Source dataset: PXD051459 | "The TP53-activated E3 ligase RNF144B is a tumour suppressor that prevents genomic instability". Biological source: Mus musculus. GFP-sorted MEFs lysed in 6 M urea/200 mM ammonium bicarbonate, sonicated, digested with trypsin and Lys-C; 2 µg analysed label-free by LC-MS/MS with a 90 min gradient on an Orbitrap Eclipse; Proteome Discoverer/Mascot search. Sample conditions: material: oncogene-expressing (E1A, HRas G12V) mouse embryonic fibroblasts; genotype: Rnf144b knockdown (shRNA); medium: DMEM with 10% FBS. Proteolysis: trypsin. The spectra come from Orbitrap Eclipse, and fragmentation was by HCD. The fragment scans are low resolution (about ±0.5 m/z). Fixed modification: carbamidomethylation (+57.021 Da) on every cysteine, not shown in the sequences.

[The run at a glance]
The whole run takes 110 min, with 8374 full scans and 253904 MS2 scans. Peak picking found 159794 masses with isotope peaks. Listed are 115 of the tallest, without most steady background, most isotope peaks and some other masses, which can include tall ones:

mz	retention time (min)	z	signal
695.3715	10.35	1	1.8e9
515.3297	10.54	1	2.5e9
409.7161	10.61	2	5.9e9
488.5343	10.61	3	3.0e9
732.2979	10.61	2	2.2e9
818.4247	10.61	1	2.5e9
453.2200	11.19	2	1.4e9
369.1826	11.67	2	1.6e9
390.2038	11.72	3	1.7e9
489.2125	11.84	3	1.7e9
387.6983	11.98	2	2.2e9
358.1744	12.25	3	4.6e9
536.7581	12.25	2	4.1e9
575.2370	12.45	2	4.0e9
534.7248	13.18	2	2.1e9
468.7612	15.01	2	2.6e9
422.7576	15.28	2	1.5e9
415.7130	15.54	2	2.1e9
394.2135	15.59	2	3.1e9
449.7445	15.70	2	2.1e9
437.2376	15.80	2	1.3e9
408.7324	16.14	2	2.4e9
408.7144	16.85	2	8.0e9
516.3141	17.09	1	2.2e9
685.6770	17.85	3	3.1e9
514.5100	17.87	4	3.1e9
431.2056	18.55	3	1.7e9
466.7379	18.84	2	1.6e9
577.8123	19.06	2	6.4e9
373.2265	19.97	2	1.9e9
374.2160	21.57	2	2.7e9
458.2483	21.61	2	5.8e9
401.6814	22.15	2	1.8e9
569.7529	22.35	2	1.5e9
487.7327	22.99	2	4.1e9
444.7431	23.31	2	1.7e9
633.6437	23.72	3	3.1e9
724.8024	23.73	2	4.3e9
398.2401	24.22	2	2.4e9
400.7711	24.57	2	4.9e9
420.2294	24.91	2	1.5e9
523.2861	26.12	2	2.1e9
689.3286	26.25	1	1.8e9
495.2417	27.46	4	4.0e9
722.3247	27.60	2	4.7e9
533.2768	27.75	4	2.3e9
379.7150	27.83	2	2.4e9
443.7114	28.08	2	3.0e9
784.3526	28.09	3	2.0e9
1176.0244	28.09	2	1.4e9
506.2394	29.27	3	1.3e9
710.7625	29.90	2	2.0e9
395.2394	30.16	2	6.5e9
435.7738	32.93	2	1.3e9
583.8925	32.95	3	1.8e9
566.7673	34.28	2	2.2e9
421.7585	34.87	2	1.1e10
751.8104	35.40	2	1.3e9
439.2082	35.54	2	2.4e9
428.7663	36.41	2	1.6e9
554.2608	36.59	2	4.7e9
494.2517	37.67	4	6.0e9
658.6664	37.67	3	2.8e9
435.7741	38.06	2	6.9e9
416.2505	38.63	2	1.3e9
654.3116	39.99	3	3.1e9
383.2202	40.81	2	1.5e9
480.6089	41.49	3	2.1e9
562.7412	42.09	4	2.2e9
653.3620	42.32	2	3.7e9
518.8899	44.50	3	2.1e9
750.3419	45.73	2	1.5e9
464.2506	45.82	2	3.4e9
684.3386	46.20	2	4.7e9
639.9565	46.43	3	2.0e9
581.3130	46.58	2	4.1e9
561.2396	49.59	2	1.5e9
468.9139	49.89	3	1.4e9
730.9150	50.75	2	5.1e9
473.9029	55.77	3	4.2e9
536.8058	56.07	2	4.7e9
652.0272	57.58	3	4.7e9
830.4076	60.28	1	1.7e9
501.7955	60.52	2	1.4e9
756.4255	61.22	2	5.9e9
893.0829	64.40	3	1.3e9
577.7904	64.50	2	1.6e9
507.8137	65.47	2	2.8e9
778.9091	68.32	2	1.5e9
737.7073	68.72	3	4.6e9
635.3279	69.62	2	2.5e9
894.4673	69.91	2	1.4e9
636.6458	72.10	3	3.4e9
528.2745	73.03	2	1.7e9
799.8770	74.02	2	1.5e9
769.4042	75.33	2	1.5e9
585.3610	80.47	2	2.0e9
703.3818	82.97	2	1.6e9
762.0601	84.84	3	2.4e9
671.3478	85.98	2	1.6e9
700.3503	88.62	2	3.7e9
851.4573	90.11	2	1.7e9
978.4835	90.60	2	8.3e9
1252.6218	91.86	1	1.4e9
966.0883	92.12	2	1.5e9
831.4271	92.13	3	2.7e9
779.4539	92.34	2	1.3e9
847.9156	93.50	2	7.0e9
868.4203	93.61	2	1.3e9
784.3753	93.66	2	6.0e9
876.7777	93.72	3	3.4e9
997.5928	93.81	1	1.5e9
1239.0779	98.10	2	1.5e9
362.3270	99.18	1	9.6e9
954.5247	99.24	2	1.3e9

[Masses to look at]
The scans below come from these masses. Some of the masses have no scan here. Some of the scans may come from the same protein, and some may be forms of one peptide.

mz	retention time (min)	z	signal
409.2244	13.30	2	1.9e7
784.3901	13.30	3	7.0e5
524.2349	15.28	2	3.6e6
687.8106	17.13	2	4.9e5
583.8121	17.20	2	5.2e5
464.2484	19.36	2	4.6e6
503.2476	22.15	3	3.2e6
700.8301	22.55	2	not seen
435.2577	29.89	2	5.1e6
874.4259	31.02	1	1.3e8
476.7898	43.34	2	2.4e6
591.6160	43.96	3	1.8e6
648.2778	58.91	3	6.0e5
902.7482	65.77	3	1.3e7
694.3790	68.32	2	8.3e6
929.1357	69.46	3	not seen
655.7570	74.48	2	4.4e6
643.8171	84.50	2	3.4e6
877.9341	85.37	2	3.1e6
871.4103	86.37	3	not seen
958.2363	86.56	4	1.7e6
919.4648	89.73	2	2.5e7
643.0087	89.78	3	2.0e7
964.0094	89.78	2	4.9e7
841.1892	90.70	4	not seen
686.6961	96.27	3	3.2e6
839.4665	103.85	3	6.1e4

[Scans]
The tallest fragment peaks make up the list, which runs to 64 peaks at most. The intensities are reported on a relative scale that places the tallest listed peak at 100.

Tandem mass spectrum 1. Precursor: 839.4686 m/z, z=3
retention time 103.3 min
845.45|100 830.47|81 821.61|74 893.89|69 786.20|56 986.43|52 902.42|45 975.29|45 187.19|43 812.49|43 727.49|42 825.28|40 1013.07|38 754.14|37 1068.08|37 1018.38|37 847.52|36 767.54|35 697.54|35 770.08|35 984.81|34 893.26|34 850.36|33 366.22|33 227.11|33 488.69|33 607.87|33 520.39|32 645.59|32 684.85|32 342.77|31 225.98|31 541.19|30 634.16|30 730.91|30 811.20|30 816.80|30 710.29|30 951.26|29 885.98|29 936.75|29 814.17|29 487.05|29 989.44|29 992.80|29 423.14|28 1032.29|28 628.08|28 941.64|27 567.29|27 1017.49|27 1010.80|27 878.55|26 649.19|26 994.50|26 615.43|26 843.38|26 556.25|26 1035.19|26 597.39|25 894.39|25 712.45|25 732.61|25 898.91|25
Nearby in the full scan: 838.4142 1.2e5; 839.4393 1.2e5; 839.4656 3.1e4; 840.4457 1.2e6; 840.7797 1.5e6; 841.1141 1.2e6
Marked peaks: no assignments
Proposed sequence: no peptide assigned

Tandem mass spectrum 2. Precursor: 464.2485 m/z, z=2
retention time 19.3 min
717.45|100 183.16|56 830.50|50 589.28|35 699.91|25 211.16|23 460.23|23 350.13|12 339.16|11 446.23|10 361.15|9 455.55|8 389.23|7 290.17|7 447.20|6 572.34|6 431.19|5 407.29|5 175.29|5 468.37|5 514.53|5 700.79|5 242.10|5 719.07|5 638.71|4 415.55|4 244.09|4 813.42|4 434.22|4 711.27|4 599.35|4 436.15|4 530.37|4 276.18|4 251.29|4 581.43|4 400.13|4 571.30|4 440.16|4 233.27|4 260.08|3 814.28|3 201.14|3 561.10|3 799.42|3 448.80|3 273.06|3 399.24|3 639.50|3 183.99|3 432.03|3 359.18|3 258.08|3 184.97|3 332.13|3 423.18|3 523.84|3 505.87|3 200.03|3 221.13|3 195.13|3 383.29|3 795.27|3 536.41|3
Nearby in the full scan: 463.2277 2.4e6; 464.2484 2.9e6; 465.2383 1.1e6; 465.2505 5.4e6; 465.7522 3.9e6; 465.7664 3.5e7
Marked peaks: y1 (175.29); a2 (183.16); b2 (211.16); y2 (290.17); b3 (339.16); y6-H2O++ (350.13); y3 (389.23); prec-H2O++ (455.55); y4 (460.23); b4 (468.37); y5-H2O (571.30); y5-NH3 (572.34); y5 (589.28); y6 (717.45); y7-NH3 (813.42); y7 (830.50)
Proposed sequence: PLQEAVDR
Assignment confidence: 99%
Not ruled out: none

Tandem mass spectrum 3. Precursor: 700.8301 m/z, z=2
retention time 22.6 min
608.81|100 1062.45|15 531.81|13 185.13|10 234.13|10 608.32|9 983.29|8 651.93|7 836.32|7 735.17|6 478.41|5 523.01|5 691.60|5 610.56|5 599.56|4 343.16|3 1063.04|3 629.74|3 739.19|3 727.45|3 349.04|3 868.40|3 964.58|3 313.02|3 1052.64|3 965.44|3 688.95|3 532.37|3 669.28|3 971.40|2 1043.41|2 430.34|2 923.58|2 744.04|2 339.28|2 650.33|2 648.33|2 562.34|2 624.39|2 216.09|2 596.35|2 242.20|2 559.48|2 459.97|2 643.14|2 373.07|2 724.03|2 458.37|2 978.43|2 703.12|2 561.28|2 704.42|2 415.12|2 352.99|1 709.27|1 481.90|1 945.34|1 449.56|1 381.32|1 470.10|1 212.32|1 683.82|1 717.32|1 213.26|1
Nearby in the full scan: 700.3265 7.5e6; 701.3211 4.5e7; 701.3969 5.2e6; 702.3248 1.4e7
Marked peaks: b2 (185.13); y2 (234.13); b4 (339.28); y3 (349.04); y10++ (531.81); y12++ (608.81); y8 (836.32); b10 (923.58); b11 (1052.64); y10 (1062.45)
Proposed sequence: PSPGPETSAVEDSK
Assignment confidence: 99%
Not ruled out: none

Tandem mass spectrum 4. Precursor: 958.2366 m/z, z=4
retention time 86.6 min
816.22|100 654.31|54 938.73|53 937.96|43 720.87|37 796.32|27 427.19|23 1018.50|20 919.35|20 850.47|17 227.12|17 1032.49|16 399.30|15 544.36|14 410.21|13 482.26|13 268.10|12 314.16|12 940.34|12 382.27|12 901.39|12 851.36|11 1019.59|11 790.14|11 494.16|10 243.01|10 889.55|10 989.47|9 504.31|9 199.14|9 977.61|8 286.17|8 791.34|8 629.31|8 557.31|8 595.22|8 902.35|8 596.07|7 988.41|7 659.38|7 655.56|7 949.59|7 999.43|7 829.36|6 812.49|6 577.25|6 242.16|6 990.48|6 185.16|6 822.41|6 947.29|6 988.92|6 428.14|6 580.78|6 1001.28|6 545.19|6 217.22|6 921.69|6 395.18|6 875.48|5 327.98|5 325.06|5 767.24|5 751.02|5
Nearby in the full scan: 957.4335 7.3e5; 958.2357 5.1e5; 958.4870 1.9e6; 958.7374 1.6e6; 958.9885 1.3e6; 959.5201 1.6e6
Marked peaks: b4 (314.16); a5 (399.30); b5-NH3 (410.21); b5 (427.19); b5 isotope (428.14); y5 (557.31); b7 (595.22); y6 (654.31); y21+++ (720.87); y23+++ (796.32); y16++ (816.22); y17++ (889.55); b10-NH3 (901.39); b10-NH3 isotope (902.35); y18++ (937.96); y19++ (988.41); b11 (989.47); b11 isotope (990.48); y20++ (1032.49)
Proposed sequence: AGQGIPAPPEASPTAVPEPSTPFPPVLASGMSHPPPTSR
Assignment confidence: 90%
Not ruled out: none

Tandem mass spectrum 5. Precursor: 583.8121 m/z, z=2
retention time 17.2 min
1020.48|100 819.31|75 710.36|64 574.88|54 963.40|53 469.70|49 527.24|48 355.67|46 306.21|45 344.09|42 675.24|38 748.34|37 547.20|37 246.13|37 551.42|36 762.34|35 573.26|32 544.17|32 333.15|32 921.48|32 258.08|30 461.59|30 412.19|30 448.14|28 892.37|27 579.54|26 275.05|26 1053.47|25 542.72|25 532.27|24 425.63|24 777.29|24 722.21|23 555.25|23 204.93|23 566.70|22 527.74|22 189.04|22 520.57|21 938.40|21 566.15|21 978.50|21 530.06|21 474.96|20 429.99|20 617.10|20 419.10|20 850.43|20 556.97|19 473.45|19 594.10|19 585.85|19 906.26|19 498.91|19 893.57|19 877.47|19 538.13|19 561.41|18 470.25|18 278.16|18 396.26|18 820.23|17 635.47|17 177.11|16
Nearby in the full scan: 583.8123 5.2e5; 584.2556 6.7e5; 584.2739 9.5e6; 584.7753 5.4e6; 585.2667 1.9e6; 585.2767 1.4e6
Marked peaks: y2 (246.13); b3 (344.09); y6++ (355.67); y7++ (412.19); y8++ (469.70); y9++ (527.24); y5 (573.26); prec-H2O++ (574.88); y6 (710.36); b6 (722.21); b7 (850.43); b8 (921.48); y8 (938.40); b9 (1020.48); y9 (1053.47)
Proposed sequence: LDDLHQQAVK
Assignment confidence: 99%
Not ruled out: none

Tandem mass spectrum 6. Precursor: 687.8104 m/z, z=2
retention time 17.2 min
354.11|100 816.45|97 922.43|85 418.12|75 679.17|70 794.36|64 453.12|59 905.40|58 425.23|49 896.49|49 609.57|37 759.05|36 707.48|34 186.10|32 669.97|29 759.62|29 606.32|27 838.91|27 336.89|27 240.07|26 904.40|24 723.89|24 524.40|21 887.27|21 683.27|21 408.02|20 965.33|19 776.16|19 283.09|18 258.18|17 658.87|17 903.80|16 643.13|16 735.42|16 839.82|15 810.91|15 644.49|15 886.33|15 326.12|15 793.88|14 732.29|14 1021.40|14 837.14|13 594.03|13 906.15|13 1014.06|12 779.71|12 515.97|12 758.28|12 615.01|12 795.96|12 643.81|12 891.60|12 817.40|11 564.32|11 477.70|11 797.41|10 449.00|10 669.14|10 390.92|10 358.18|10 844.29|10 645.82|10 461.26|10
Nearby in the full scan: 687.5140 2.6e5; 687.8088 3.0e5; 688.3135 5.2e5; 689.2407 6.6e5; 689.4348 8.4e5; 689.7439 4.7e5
Marked peaks: b2 (240.07); y2-H2O (258.18); a3 (326.12); b3 (354.11); a4 (425.23); b4 (453.12); b5-NH3 (564.32); y5 (606.32); prec-H2O++ (679.17); y6 (707.48); y7 (794.36); y8-H2O (904.40); y8-NH3 (905.40); y8 (922.43); y9 (1021.40)
Proposed sequence: [Gln->pyro-Glu]-QQNVQSTSQDEK
Assignment confidence: 99%
Not ruled out: none

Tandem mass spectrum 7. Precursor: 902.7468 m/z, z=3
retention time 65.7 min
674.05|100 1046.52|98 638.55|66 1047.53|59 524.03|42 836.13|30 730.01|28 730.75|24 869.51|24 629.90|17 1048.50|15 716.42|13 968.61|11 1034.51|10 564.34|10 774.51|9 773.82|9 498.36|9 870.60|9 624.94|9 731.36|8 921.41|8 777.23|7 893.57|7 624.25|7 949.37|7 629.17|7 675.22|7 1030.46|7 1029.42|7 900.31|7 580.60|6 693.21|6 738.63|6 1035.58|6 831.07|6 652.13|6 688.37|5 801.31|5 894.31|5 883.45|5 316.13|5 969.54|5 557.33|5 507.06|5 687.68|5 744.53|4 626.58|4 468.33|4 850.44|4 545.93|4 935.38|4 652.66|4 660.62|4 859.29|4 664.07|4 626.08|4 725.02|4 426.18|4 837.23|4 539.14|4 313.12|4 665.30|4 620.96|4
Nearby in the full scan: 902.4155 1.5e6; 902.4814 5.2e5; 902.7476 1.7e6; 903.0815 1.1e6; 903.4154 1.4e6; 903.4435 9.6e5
Marked peaks: no assignments
Proposed sequence: not identified

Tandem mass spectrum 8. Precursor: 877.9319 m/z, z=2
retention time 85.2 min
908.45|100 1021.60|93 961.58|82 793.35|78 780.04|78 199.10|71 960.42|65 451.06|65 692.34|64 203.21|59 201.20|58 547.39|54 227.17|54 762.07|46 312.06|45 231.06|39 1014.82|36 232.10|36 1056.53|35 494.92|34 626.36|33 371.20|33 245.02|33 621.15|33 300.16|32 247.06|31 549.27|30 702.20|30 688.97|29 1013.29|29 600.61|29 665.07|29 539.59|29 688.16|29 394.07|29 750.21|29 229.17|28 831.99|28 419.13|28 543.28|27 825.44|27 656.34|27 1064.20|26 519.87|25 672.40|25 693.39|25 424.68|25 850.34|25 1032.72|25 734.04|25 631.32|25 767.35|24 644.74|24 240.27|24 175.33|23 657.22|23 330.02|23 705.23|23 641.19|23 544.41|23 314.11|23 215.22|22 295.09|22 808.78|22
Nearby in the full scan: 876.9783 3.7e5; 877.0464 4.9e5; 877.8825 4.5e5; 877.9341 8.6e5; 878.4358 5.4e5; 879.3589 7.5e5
Marked peaks: a2 (199.10); b2 (227.17); b3 (314.11); y6 (692.34); y6 isotope (693.39); y7 (793.35); y8 (908.45); y9 (1021.60)
Proposed sequence: LLSSGFEIDTPDTFGR
Assignment confidence: 99%
Not ruled out: none

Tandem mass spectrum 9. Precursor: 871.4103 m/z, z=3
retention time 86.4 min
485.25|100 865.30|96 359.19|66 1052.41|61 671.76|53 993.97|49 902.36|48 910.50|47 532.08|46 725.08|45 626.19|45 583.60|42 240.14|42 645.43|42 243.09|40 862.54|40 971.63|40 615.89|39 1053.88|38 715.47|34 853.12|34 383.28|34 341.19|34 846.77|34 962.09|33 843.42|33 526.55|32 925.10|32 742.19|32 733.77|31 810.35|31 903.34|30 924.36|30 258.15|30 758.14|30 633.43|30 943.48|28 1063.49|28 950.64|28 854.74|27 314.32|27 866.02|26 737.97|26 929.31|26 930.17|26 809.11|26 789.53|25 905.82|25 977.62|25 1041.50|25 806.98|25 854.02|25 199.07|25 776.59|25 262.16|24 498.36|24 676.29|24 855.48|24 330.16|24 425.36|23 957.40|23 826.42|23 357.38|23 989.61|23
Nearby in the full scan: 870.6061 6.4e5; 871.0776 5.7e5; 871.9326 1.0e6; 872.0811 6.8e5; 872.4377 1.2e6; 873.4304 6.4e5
Marked peaks: b2 (258.15); y2 (262.16); b3 (359.19); y3 (425.36); b9++ (532.08); b6 (626.19); b7 (789.53); y6 (809.11); prec-H2O+++ (865.30); b16++ (902.36); y7 (924.36); y8 (1052.41)
Proposed sequence: KETPGLYCLLGDVLQDHSCYDK via the M+1 peak
Assignment confidence: 95%
Not ruled out: none

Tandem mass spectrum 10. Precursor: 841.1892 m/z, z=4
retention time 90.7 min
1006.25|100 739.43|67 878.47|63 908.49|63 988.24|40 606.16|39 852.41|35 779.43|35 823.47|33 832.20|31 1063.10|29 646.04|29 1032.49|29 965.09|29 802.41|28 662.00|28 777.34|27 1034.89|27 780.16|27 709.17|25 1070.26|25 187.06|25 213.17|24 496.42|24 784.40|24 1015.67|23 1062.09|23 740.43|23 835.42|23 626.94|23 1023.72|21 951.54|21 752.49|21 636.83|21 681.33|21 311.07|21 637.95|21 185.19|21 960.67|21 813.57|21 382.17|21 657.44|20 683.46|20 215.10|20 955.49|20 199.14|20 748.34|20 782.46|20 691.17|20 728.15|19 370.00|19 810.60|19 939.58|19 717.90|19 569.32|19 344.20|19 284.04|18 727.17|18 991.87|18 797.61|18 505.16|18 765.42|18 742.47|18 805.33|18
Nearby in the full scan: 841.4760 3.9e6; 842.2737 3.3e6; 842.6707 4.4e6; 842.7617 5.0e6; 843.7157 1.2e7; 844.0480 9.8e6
Marked peaks: b2 (185.19); y11++ (636.83); y6 (779.43); b7 (813.57); y7 (878.47); b18++ (988.24)
Proposed sequence: ALHWAAYMGHLDVVALLINHGAEVTCKDKK via the M+1 peak
Assignment confidence: 30%
Not ruled out: FGAPLFLSHPHFYNADPVLSEAVLGLNPNPK, probability 5%; none of these, probability 65%
Different peptides fit this precursor.

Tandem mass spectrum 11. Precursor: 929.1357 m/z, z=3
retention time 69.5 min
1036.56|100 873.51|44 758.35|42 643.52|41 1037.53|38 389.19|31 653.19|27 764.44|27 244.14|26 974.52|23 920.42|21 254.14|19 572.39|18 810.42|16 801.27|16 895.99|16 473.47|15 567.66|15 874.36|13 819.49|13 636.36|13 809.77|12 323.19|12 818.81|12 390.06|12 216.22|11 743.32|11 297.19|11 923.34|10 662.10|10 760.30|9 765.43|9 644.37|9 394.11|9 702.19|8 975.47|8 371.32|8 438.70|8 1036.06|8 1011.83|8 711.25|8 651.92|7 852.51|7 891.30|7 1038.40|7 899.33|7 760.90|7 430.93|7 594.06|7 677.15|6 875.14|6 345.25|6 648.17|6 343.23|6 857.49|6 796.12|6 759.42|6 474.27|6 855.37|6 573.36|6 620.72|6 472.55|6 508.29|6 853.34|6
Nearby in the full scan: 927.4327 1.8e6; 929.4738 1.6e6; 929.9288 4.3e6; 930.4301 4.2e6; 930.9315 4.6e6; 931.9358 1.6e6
Marked peaks: a4 (343.23); y3 (345.25); b4 (371.32); y4 (473.47); y4 isotope (474.27); b5 (508.29); y5 (572.39); y5 isotope (573.36); b6 (636.36); y6 (643.52); y6 isotope (644.37); b12++ (662.10); y7 (758.35); b7 (764.44); b7 isotope (765.43); b15++ (818.81); y8-H2O (855.37); y8 (873.51); y8 isotope (874.36); prec-H2O+++ (923.34); b9 (974.52); b9 isotope (975.47); y18++ (1011.83); y9 (1036.56); y9 isotope (1037.53)
Proposed sequence: VTGLHQQPLCTSVNTIYDN[Deamidated]AVQGLR
Assignment confidence: 95%
Not ruled out: none

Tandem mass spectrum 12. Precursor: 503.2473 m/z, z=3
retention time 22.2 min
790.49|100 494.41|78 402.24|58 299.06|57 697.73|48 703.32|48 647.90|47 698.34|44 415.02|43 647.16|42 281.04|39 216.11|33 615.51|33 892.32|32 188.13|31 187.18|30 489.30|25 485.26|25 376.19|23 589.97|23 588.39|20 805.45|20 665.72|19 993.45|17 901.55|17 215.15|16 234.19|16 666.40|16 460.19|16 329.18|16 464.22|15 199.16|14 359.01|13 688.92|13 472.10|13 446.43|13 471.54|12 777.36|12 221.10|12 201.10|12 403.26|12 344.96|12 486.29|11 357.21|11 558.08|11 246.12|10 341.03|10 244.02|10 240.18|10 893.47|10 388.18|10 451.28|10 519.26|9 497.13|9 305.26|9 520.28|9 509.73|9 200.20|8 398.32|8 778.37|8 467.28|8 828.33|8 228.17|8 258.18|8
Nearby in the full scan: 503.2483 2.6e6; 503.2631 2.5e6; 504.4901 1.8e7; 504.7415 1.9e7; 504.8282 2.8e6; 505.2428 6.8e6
Marked peaks: a2 (187.18); b2 (215.15); y2 (234.19); y3 (305.26); b6++ (344.96); y4 (402.24); y4 isotope (403.26); b4-H2O (472.10); y9++ (509.73); y10++ (589.97); y11++ (647.16); y12++ (697.73)
Proposed sequence: LTDCVVM[Oxidation]RDPASK
Assignment confidence: 90%
Not ruled out: none

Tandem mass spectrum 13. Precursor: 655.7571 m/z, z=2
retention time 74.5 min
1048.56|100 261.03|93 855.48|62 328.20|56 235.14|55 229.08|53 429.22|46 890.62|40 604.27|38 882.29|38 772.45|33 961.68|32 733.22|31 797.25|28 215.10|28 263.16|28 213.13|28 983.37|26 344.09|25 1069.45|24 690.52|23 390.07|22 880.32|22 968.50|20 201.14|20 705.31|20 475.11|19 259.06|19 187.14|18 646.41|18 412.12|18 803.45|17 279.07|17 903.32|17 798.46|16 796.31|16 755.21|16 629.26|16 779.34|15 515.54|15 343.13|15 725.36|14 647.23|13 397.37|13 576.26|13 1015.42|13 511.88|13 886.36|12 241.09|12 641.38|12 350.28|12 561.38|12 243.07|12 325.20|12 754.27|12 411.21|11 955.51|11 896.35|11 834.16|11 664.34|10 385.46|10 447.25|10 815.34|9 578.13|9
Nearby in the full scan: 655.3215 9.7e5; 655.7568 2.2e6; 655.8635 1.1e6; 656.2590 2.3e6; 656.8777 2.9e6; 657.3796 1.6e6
Marked peaks: a2 (201.14); b2 (229.08); y2 (279.07); b3 (328.20); b4-H2O (411.21); b4-NH3 (412.12); b4 (429.22); b6 (641.38); b7-H2O (754.27); b7 (772.45); y7 (882.29); b8-NH3 (886.36); b8 (903.32); y8 (983.37); b9-NH3 (1015.42)
Proposed sequence: NNVTPDMMEEM
Assignment confidence: 99%
Not ruled out: none

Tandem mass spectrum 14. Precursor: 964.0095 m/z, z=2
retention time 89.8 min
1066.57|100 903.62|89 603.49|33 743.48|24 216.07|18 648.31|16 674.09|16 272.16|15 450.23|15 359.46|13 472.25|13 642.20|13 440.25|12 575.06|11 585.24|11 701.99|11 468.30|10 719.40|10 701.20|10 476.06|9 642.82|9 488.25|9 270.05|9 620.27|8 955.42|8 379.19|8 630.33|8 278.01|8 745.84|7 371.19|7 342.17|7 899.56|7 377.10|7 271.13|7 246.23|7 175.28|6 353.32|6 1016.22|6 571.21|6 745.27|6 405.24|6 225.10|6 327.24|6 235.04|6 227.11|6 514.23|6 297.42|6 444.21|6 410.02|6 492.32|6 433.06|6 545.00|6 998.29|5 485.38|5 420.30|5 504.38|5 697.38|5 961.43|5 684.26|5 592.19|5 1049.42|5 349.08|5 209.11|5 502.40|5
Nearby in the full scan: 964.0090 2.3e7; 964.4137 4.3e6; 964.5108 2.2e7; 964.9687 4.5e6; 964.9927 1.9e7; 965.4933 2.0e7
Marked peaks: y1 (175.28); y2 (246.23); b3 (270.05); y3-NH3 (342.17); b4-H2O (353.32); y3 (359.46); b4 (371.19); b5-NH3 (468.30); y4 (472.25); b5 (485.38); y5 (585.24); a6 (620.27); b6-H2O (630.33); y6 (642.20); b6 (648.31); b7-H2O (701.20); b7 (719.40); y7 (743.48); y8 (903.62); y9 (1066.57)
Proposed sequence: VGLTNYAAAYCTGLLLAR
Assignment confidence: 99%
Not ruled out: none

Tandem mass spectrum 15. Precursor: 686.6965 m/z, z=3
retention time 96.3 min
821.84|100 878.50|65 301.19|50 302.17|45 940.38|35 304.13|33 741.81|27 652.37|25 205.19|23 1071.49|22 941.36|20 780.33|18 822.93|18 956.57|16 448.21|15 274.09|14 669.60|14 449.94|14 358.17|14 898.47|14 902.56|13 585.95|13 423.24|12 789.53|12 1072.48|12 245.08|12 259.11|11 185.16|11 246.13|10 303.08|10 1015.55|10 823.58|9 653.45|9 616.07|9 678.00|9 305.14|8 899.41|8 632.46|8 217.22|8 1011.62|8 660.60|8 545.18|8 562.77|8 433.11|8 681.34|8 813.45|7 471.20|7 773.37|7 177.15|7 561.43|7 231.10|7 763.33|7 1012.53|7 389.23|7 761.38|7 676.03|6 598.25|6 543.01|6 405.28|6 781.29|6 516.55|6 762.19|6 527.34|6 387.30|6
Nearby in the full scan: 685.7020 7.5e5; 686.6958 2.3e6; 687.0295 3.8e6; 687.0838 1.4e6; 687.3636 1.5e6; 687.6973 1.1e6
Marked peaks: a2 (177.15); b2 (205.19); y3 (301.19); b3 (304.13); a4 (389.23); y4 (448.21); y8++ (449.94); y10++ (562.77); y15+++ (585.95); y6 (632.46); y12-H2O++ (676.03); y13++ (741.81); y7 (761.38); y14++ (821.84); y8 (898.47); y8 isotope (899.41); y9 (1011.62); y9 isotope (1012.53)
Proposed sequence: FGVICLEDLIHEIAFPGK
Assignment confidence: 99%
Not ruled out: none

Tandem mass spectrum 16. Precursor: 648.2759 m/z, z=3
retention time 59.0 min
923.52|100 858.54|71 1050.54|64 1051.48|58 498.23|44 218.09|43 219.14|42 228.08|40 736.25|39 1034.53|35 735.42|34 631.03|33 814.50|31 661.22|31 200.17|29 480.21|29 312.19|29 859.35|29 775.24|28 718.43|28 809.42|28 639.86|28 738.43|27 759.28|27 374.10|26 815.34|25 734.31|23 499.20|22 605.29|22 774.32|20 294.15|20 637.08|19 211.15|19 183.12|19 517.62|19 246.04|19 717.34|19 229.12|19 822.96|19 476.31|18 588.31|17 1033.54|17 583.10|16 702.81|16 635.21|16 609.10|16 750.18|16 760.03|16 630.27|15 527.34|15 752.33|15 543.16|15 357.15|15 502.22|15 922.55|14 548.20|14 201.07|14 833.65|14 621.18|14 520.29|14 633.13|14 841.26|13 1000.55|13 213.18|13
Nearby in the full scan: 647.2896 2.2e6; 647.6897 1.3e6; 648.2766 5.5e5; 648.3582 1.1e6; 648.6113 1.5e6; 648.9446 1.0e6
Marked peaks: a2 (200.17); b2-NH3 (211.15); b2 (228.08); y2-H2O or b5++ (294.15); y2 (312.19); y3-H2O (480.21); y3 (498.23); y8++ (621.18); y4 (661.22); y10++ (759.28); y5 (774.32); y11++ (822.96); y12++ (858.54); y13++ (922.55)
Proposed sequence: VQAQCDCCFLYWHR
Assignment confidence: 99%
Not ruled out: none

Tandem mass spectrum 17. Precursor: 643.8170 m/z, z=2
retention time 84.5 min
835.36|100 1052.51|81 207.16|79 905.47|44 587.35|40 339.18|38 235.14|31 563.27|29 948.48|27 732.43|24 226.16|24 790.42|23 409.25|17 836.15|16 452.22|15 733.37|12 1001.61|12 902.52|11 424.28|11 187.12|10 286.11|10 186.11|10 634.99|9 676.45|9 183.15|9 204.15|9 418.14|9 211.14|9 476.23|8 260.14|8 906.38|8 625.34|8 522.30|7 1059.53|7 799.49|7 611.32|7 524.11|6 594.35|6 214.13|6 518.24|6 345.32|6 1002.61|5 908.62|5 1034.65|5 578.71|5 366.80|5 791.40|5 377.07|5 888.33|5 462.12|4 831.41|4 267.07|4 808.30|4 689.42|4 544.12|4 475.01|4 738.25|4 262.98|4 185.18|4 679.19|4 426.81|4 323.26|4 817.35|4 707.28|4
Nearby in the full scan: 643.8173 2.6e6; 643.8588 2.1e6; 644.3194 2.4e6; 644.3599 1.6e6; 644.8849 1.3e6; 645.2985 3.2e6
Marked peaks: a2 (207.16); b2 (235.14); y2 (260.14); y6++ (339.18); y4 (476.23); y5 (563.27); b5-NH3 (594.35); b5 (611.32); prec-H2O++ (634.99); y6 (676.45); b6-NH3 (707.28); y7 (790.42); y7 isotope (791.40); y8-NH3 (888.33); y8 (905.47); y8 isotope (906.38); y9 (1052.51)
Proposed sequence: SFFDNISSELK
Assignment confidence: 99%
Not ruled out: none

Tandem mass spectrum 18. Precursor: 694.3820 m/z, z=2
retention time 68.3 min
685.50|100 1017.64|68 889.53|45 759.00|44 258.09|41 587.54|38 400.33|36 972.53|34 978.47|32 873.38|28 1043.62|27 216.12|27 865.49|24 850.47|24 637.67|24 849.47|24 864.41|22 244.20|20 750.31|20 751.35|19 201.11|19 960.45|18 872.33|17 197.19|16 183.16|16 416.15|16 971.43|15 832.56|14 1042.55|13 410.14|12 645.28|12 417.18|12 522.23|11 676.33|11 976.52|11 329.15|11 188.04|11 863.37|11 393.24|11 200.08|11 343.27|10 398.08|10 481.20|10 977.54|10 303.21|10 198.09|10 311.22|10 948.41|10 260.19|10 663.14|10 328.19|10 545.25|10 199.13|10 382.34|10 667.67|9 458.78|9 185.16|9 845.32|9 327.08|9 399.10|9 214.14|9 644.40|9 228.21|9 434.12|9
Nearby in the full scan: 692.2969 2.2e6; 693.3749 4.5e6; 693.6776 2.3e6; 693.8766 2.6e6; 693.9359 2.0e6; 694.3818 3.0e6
Marked peaks: b2-H2O (183.16); b2 (201.11); b3 (258.09); y3 (303.21); a4 or y7++ (343.27); y4-H2O (382.34); y4 (400.33); b5-H2O (410.14); b6-H2O or y10++ (481.20); y8 (832.56); y9 (889.53); y10 (960.45); y11 (1017.64)
Proposed sequence: SLGLGAGFPSTPVGK
Assignment confidence: 99%
Not ruled out: none

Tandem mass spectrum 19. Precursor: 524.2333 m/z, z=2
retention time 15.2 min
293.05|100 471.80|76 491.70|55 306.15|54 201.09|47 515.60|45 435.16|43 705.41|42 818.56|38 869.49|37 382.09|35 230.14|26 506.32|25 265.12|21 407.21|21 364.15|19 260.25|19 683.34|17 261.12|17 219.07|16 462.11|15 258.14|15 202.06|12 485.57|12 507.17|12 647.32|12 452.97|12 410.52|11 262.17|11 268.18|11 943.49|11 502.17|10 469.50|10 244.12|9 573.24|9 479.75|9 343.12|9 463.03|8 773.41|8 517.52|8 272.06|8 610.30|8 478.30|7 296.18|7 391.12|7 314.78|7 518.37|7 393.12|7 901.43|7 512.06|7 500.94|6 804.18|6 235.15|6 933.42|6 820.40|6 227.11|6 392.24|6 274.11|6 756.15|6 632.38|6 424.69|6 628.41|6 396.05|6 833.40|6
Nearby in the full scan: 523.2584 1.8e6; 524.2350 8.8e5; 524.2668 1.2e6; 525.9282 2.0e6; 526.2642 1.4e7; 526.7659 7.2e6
Marked peaks: b2 (230.14); y2-H2O (244.12); b3 (343.12); y3 (391.12); y4 (462.11); prec-H2O++ (515.60); y5-NH3 (573.24); y6 (705.41); y7 (818.56); b8 (901.43); y8 (933.42)
Proposed sequence: NDLDQAEDK
Assignment confidence: 99%
Not ruled out: none

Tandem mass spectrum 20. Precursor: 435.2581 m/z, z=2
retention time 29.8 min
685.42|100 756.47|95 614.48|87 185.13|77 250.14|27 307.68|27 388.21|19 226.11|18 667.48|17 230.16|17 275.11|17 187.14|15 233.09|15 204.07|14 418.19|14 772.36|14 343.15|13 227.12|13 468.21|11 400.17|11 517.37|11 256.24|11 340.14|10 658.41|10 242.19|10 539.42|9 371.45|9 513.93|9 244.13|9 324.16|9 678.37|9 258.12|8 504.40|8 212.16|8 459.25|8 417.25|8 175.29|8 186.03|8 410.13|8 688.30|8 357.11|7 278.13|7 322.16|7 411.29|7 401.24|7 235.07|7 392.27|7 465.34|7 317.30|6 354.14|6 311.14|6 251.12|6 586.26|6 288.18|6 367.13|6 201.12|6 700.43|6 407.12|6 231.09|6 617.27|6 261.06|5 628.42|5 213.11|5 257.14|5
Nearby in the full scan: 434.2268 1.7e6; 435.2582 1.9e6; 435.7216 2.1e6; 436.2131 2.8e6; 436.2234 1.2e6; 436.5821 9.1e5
Marked peaks: b2 (185.13); b3 (256.24); y2 (275.11); y5++ (307.68); y3 (388.21); y4 (517.37); y5 (614.48); y6 (685.42); y7 (756.47)
Proposed sequence: IAAPELQK
Assignment confidence: 99%
Not ruled out: none

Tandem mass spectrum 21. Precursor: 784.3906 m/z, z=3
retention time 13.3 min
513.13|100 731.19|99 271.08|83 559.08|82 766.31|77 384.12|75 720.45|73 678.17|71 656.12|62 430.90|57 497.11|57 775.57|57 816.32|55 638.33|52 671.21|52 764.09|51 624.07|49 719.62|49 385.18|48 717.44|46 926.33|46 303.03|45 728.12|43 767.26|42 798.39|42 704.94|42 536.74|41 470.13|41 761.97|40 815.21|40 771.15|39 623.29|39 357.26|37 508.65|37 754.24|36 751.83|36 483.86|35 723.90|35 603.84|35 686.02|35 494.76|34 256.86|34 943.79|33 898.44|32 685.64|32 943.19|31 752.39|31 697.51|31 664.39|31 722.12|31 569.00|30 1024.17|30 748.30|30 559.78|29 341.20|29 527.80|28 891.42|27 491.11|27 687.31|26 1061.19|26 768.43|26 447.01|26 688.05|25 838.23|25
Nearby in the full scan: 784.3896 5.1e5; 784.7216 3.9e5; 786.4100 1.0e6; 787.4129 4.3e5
Marked peaks: b3 (271.08); y2 (303.03); b4 (384.12); y4 (559.08); y10++ (664.39); y5 (687.31); b12++ (704.94); y11++ (728.12); y6 (815.21); y7 (943.19)
Proposed sequence: AAQLQQQQQQQQQQQQQQR
Assignment confidence: 99%
Not ruled out: none

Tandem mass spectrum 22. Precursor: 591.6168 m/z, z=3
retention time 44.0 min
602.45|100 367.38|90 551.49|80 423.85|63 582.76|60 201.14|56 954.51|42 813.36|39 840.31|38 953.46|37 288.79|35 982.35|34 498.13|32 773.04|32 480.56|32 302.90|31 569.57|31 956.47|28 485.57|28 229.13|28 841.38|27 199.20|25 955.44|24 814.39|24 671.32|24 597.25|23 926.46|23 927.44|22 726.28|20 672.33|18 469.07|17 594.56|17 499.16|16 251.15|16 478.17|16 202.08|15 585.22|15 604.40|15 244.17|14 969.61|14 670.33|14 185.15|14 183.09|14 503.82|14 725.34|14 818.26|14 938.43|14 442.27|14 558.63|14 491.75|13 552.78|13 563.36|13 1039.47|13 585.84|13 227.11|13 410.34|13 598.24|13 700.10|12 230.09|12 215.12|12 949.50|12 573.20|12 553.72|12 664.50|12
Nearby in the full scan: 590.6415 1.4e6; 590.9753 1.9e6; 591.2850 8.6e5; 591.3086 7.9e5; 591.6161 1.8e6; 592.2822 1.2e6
Marked peaks: y2-H2O (244.17); b2 (251.15); b5++ (302.90); b6++ (367.38); b7++ (423.85); b8++ (480.56); y4 (585.22); b10++ (594.56); b5 (604.40); y5 (700.10); y6 (813.36); y6 isotope (814.39); y13++ (818.26); y7 (926.46); y8 (1039.47)
Proposed sequence: HLESHELLLDCYDK via the M+1 peak
Assignment confidence: 99%
Not ruled out: none

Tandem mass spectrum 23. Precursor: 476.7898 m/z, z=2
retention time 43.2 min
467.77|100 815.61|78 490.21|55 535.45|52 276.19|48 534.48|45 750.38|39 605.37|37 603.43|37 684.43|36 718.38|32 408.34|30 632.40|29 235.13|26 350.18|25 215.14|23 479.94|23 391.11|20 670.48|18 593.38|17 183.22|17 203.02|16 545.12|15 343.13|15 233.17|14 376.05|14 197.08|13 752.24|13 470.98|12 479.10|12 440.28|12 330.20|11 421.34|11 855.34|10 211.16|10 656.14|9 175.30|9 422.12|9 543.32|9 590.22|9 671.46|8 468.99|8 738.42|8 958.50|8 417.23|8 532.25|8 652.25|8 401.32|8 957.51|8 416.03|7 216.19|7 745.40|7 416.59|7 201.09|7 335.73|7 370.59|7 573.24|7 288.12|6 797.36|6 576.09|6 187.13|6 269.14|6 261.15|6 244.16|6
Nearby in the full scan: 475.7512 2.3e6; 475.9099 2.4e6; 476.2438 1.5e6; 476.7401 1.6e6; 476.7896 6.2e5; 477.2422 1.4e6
Marked peaks: y1 (175.30); b2 (235.13); y2 (288.12); b3-H2O (330.20); b4-H2O (401.32); y7++ (408.34); prec-H2O++ (467.77); y4 (534.48); y5 (605.37); y6 (718.38); y7 (815.61)
Proposed sequence: HPLAFVIR
Assignment confidence: 99%
Not ruled out: none

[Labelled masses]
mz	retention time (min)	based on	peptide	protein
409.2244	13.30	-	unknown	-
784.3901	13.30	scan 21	AAQLQQQQQQQQQQQQQQR	Shroom4
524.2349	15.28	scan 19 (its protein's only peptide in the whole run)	NDLDQAEDK	Rabgap1l (or a close relative) (rests on one peptide)
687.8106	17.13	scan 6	[Gln->pyro-Glu]-QQNVQSTSQDEK	Washc4
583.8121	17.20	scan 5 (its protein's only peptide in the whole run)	LDDLHQQAVK	Ndc80 (rests on one peptide)
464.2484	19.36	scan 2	PLQEAVDR	Nob1
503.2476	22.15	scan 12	LTDCVVM[Oxidation]RDPASK	Hnrnpa2b1
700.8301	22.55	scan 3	PSPGPETSAVEDSK	Plekho2
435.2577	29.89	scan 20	IAAPELQK	Prcc
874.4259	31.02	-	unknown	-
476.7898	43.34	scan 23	HPLAFVIR	Rpl7l1
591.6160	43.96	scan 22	HLESHELLLDCYDK via the M+1 peak	Washc4
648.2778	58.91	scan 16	VQAQCDCCFLYWHR	Washc4
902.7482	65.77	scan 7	unknown	-
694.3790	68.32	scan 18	SLGLGAGFPSTPVGK	Lsm14b
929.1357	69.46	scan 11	VTGLHQQPLCTSVNTIYDN[Deamidated]AVQGLR	Lrrc59
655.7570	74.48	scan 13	NNVTPDMMEEM	Rpl5
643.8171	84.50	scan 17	SFFDNISSELK	Lsm14b
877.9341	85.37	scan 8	LLSSGFEIDTPDTFGR	Ankrd44
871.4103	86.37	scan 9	KETPGLYCLLGDVLQDHSCYDK via the M+1 peak	Ttc27
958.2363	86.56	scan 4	AGQGIPAPPEASPTAVPEPSTPFPPVLASGMSHPPPTSR	Rad23a
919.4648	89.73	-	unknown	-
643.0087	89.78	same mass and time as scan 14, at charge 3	VGLTNYAAAYCTGLLLAR	Rpl5
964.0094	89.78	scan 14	VGLTNYAAAYCTGLLLAR	Rpl5
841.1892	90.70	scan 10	ALHWAAYMGHLDVVALLINHGAEVTCKDKK via the M+1 peak (only a guess)	Ankrd44, if the peptide is right
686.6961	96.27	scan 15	FGVICLEDLIHEIAFPGK	Rpl7l1
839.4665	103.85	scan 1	unknown	-

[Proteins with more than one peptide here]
- Scans 6, 16 and 22: 3 peptides of WASH complex subunit 4 (Washc4, Q3UMB9). These scans cover residues 597-610, 649-662 and 1090-1101 of its 1173 residues.
- Scans 13 and 14: 2 peptides of Large ribosomal subunit protein uL18 (Rpl5, P47962). These scans cover residues 90-107 and 229-239 of its 297 residues.
- Scans 15 and 23: 2 peptides of Large ribosomal subunit protein uL30-like 1 (Rpl7l1, Q9D8M4). These scans cover residues 85-92 and 180-197 of its 246 residues.
- Scans 17 and 18: 2 peptides of Protein LSM14 homolog B (Lsm14b, Q8CGC4). These scans cover residues 139-153 and 317-327 of its 385 residues.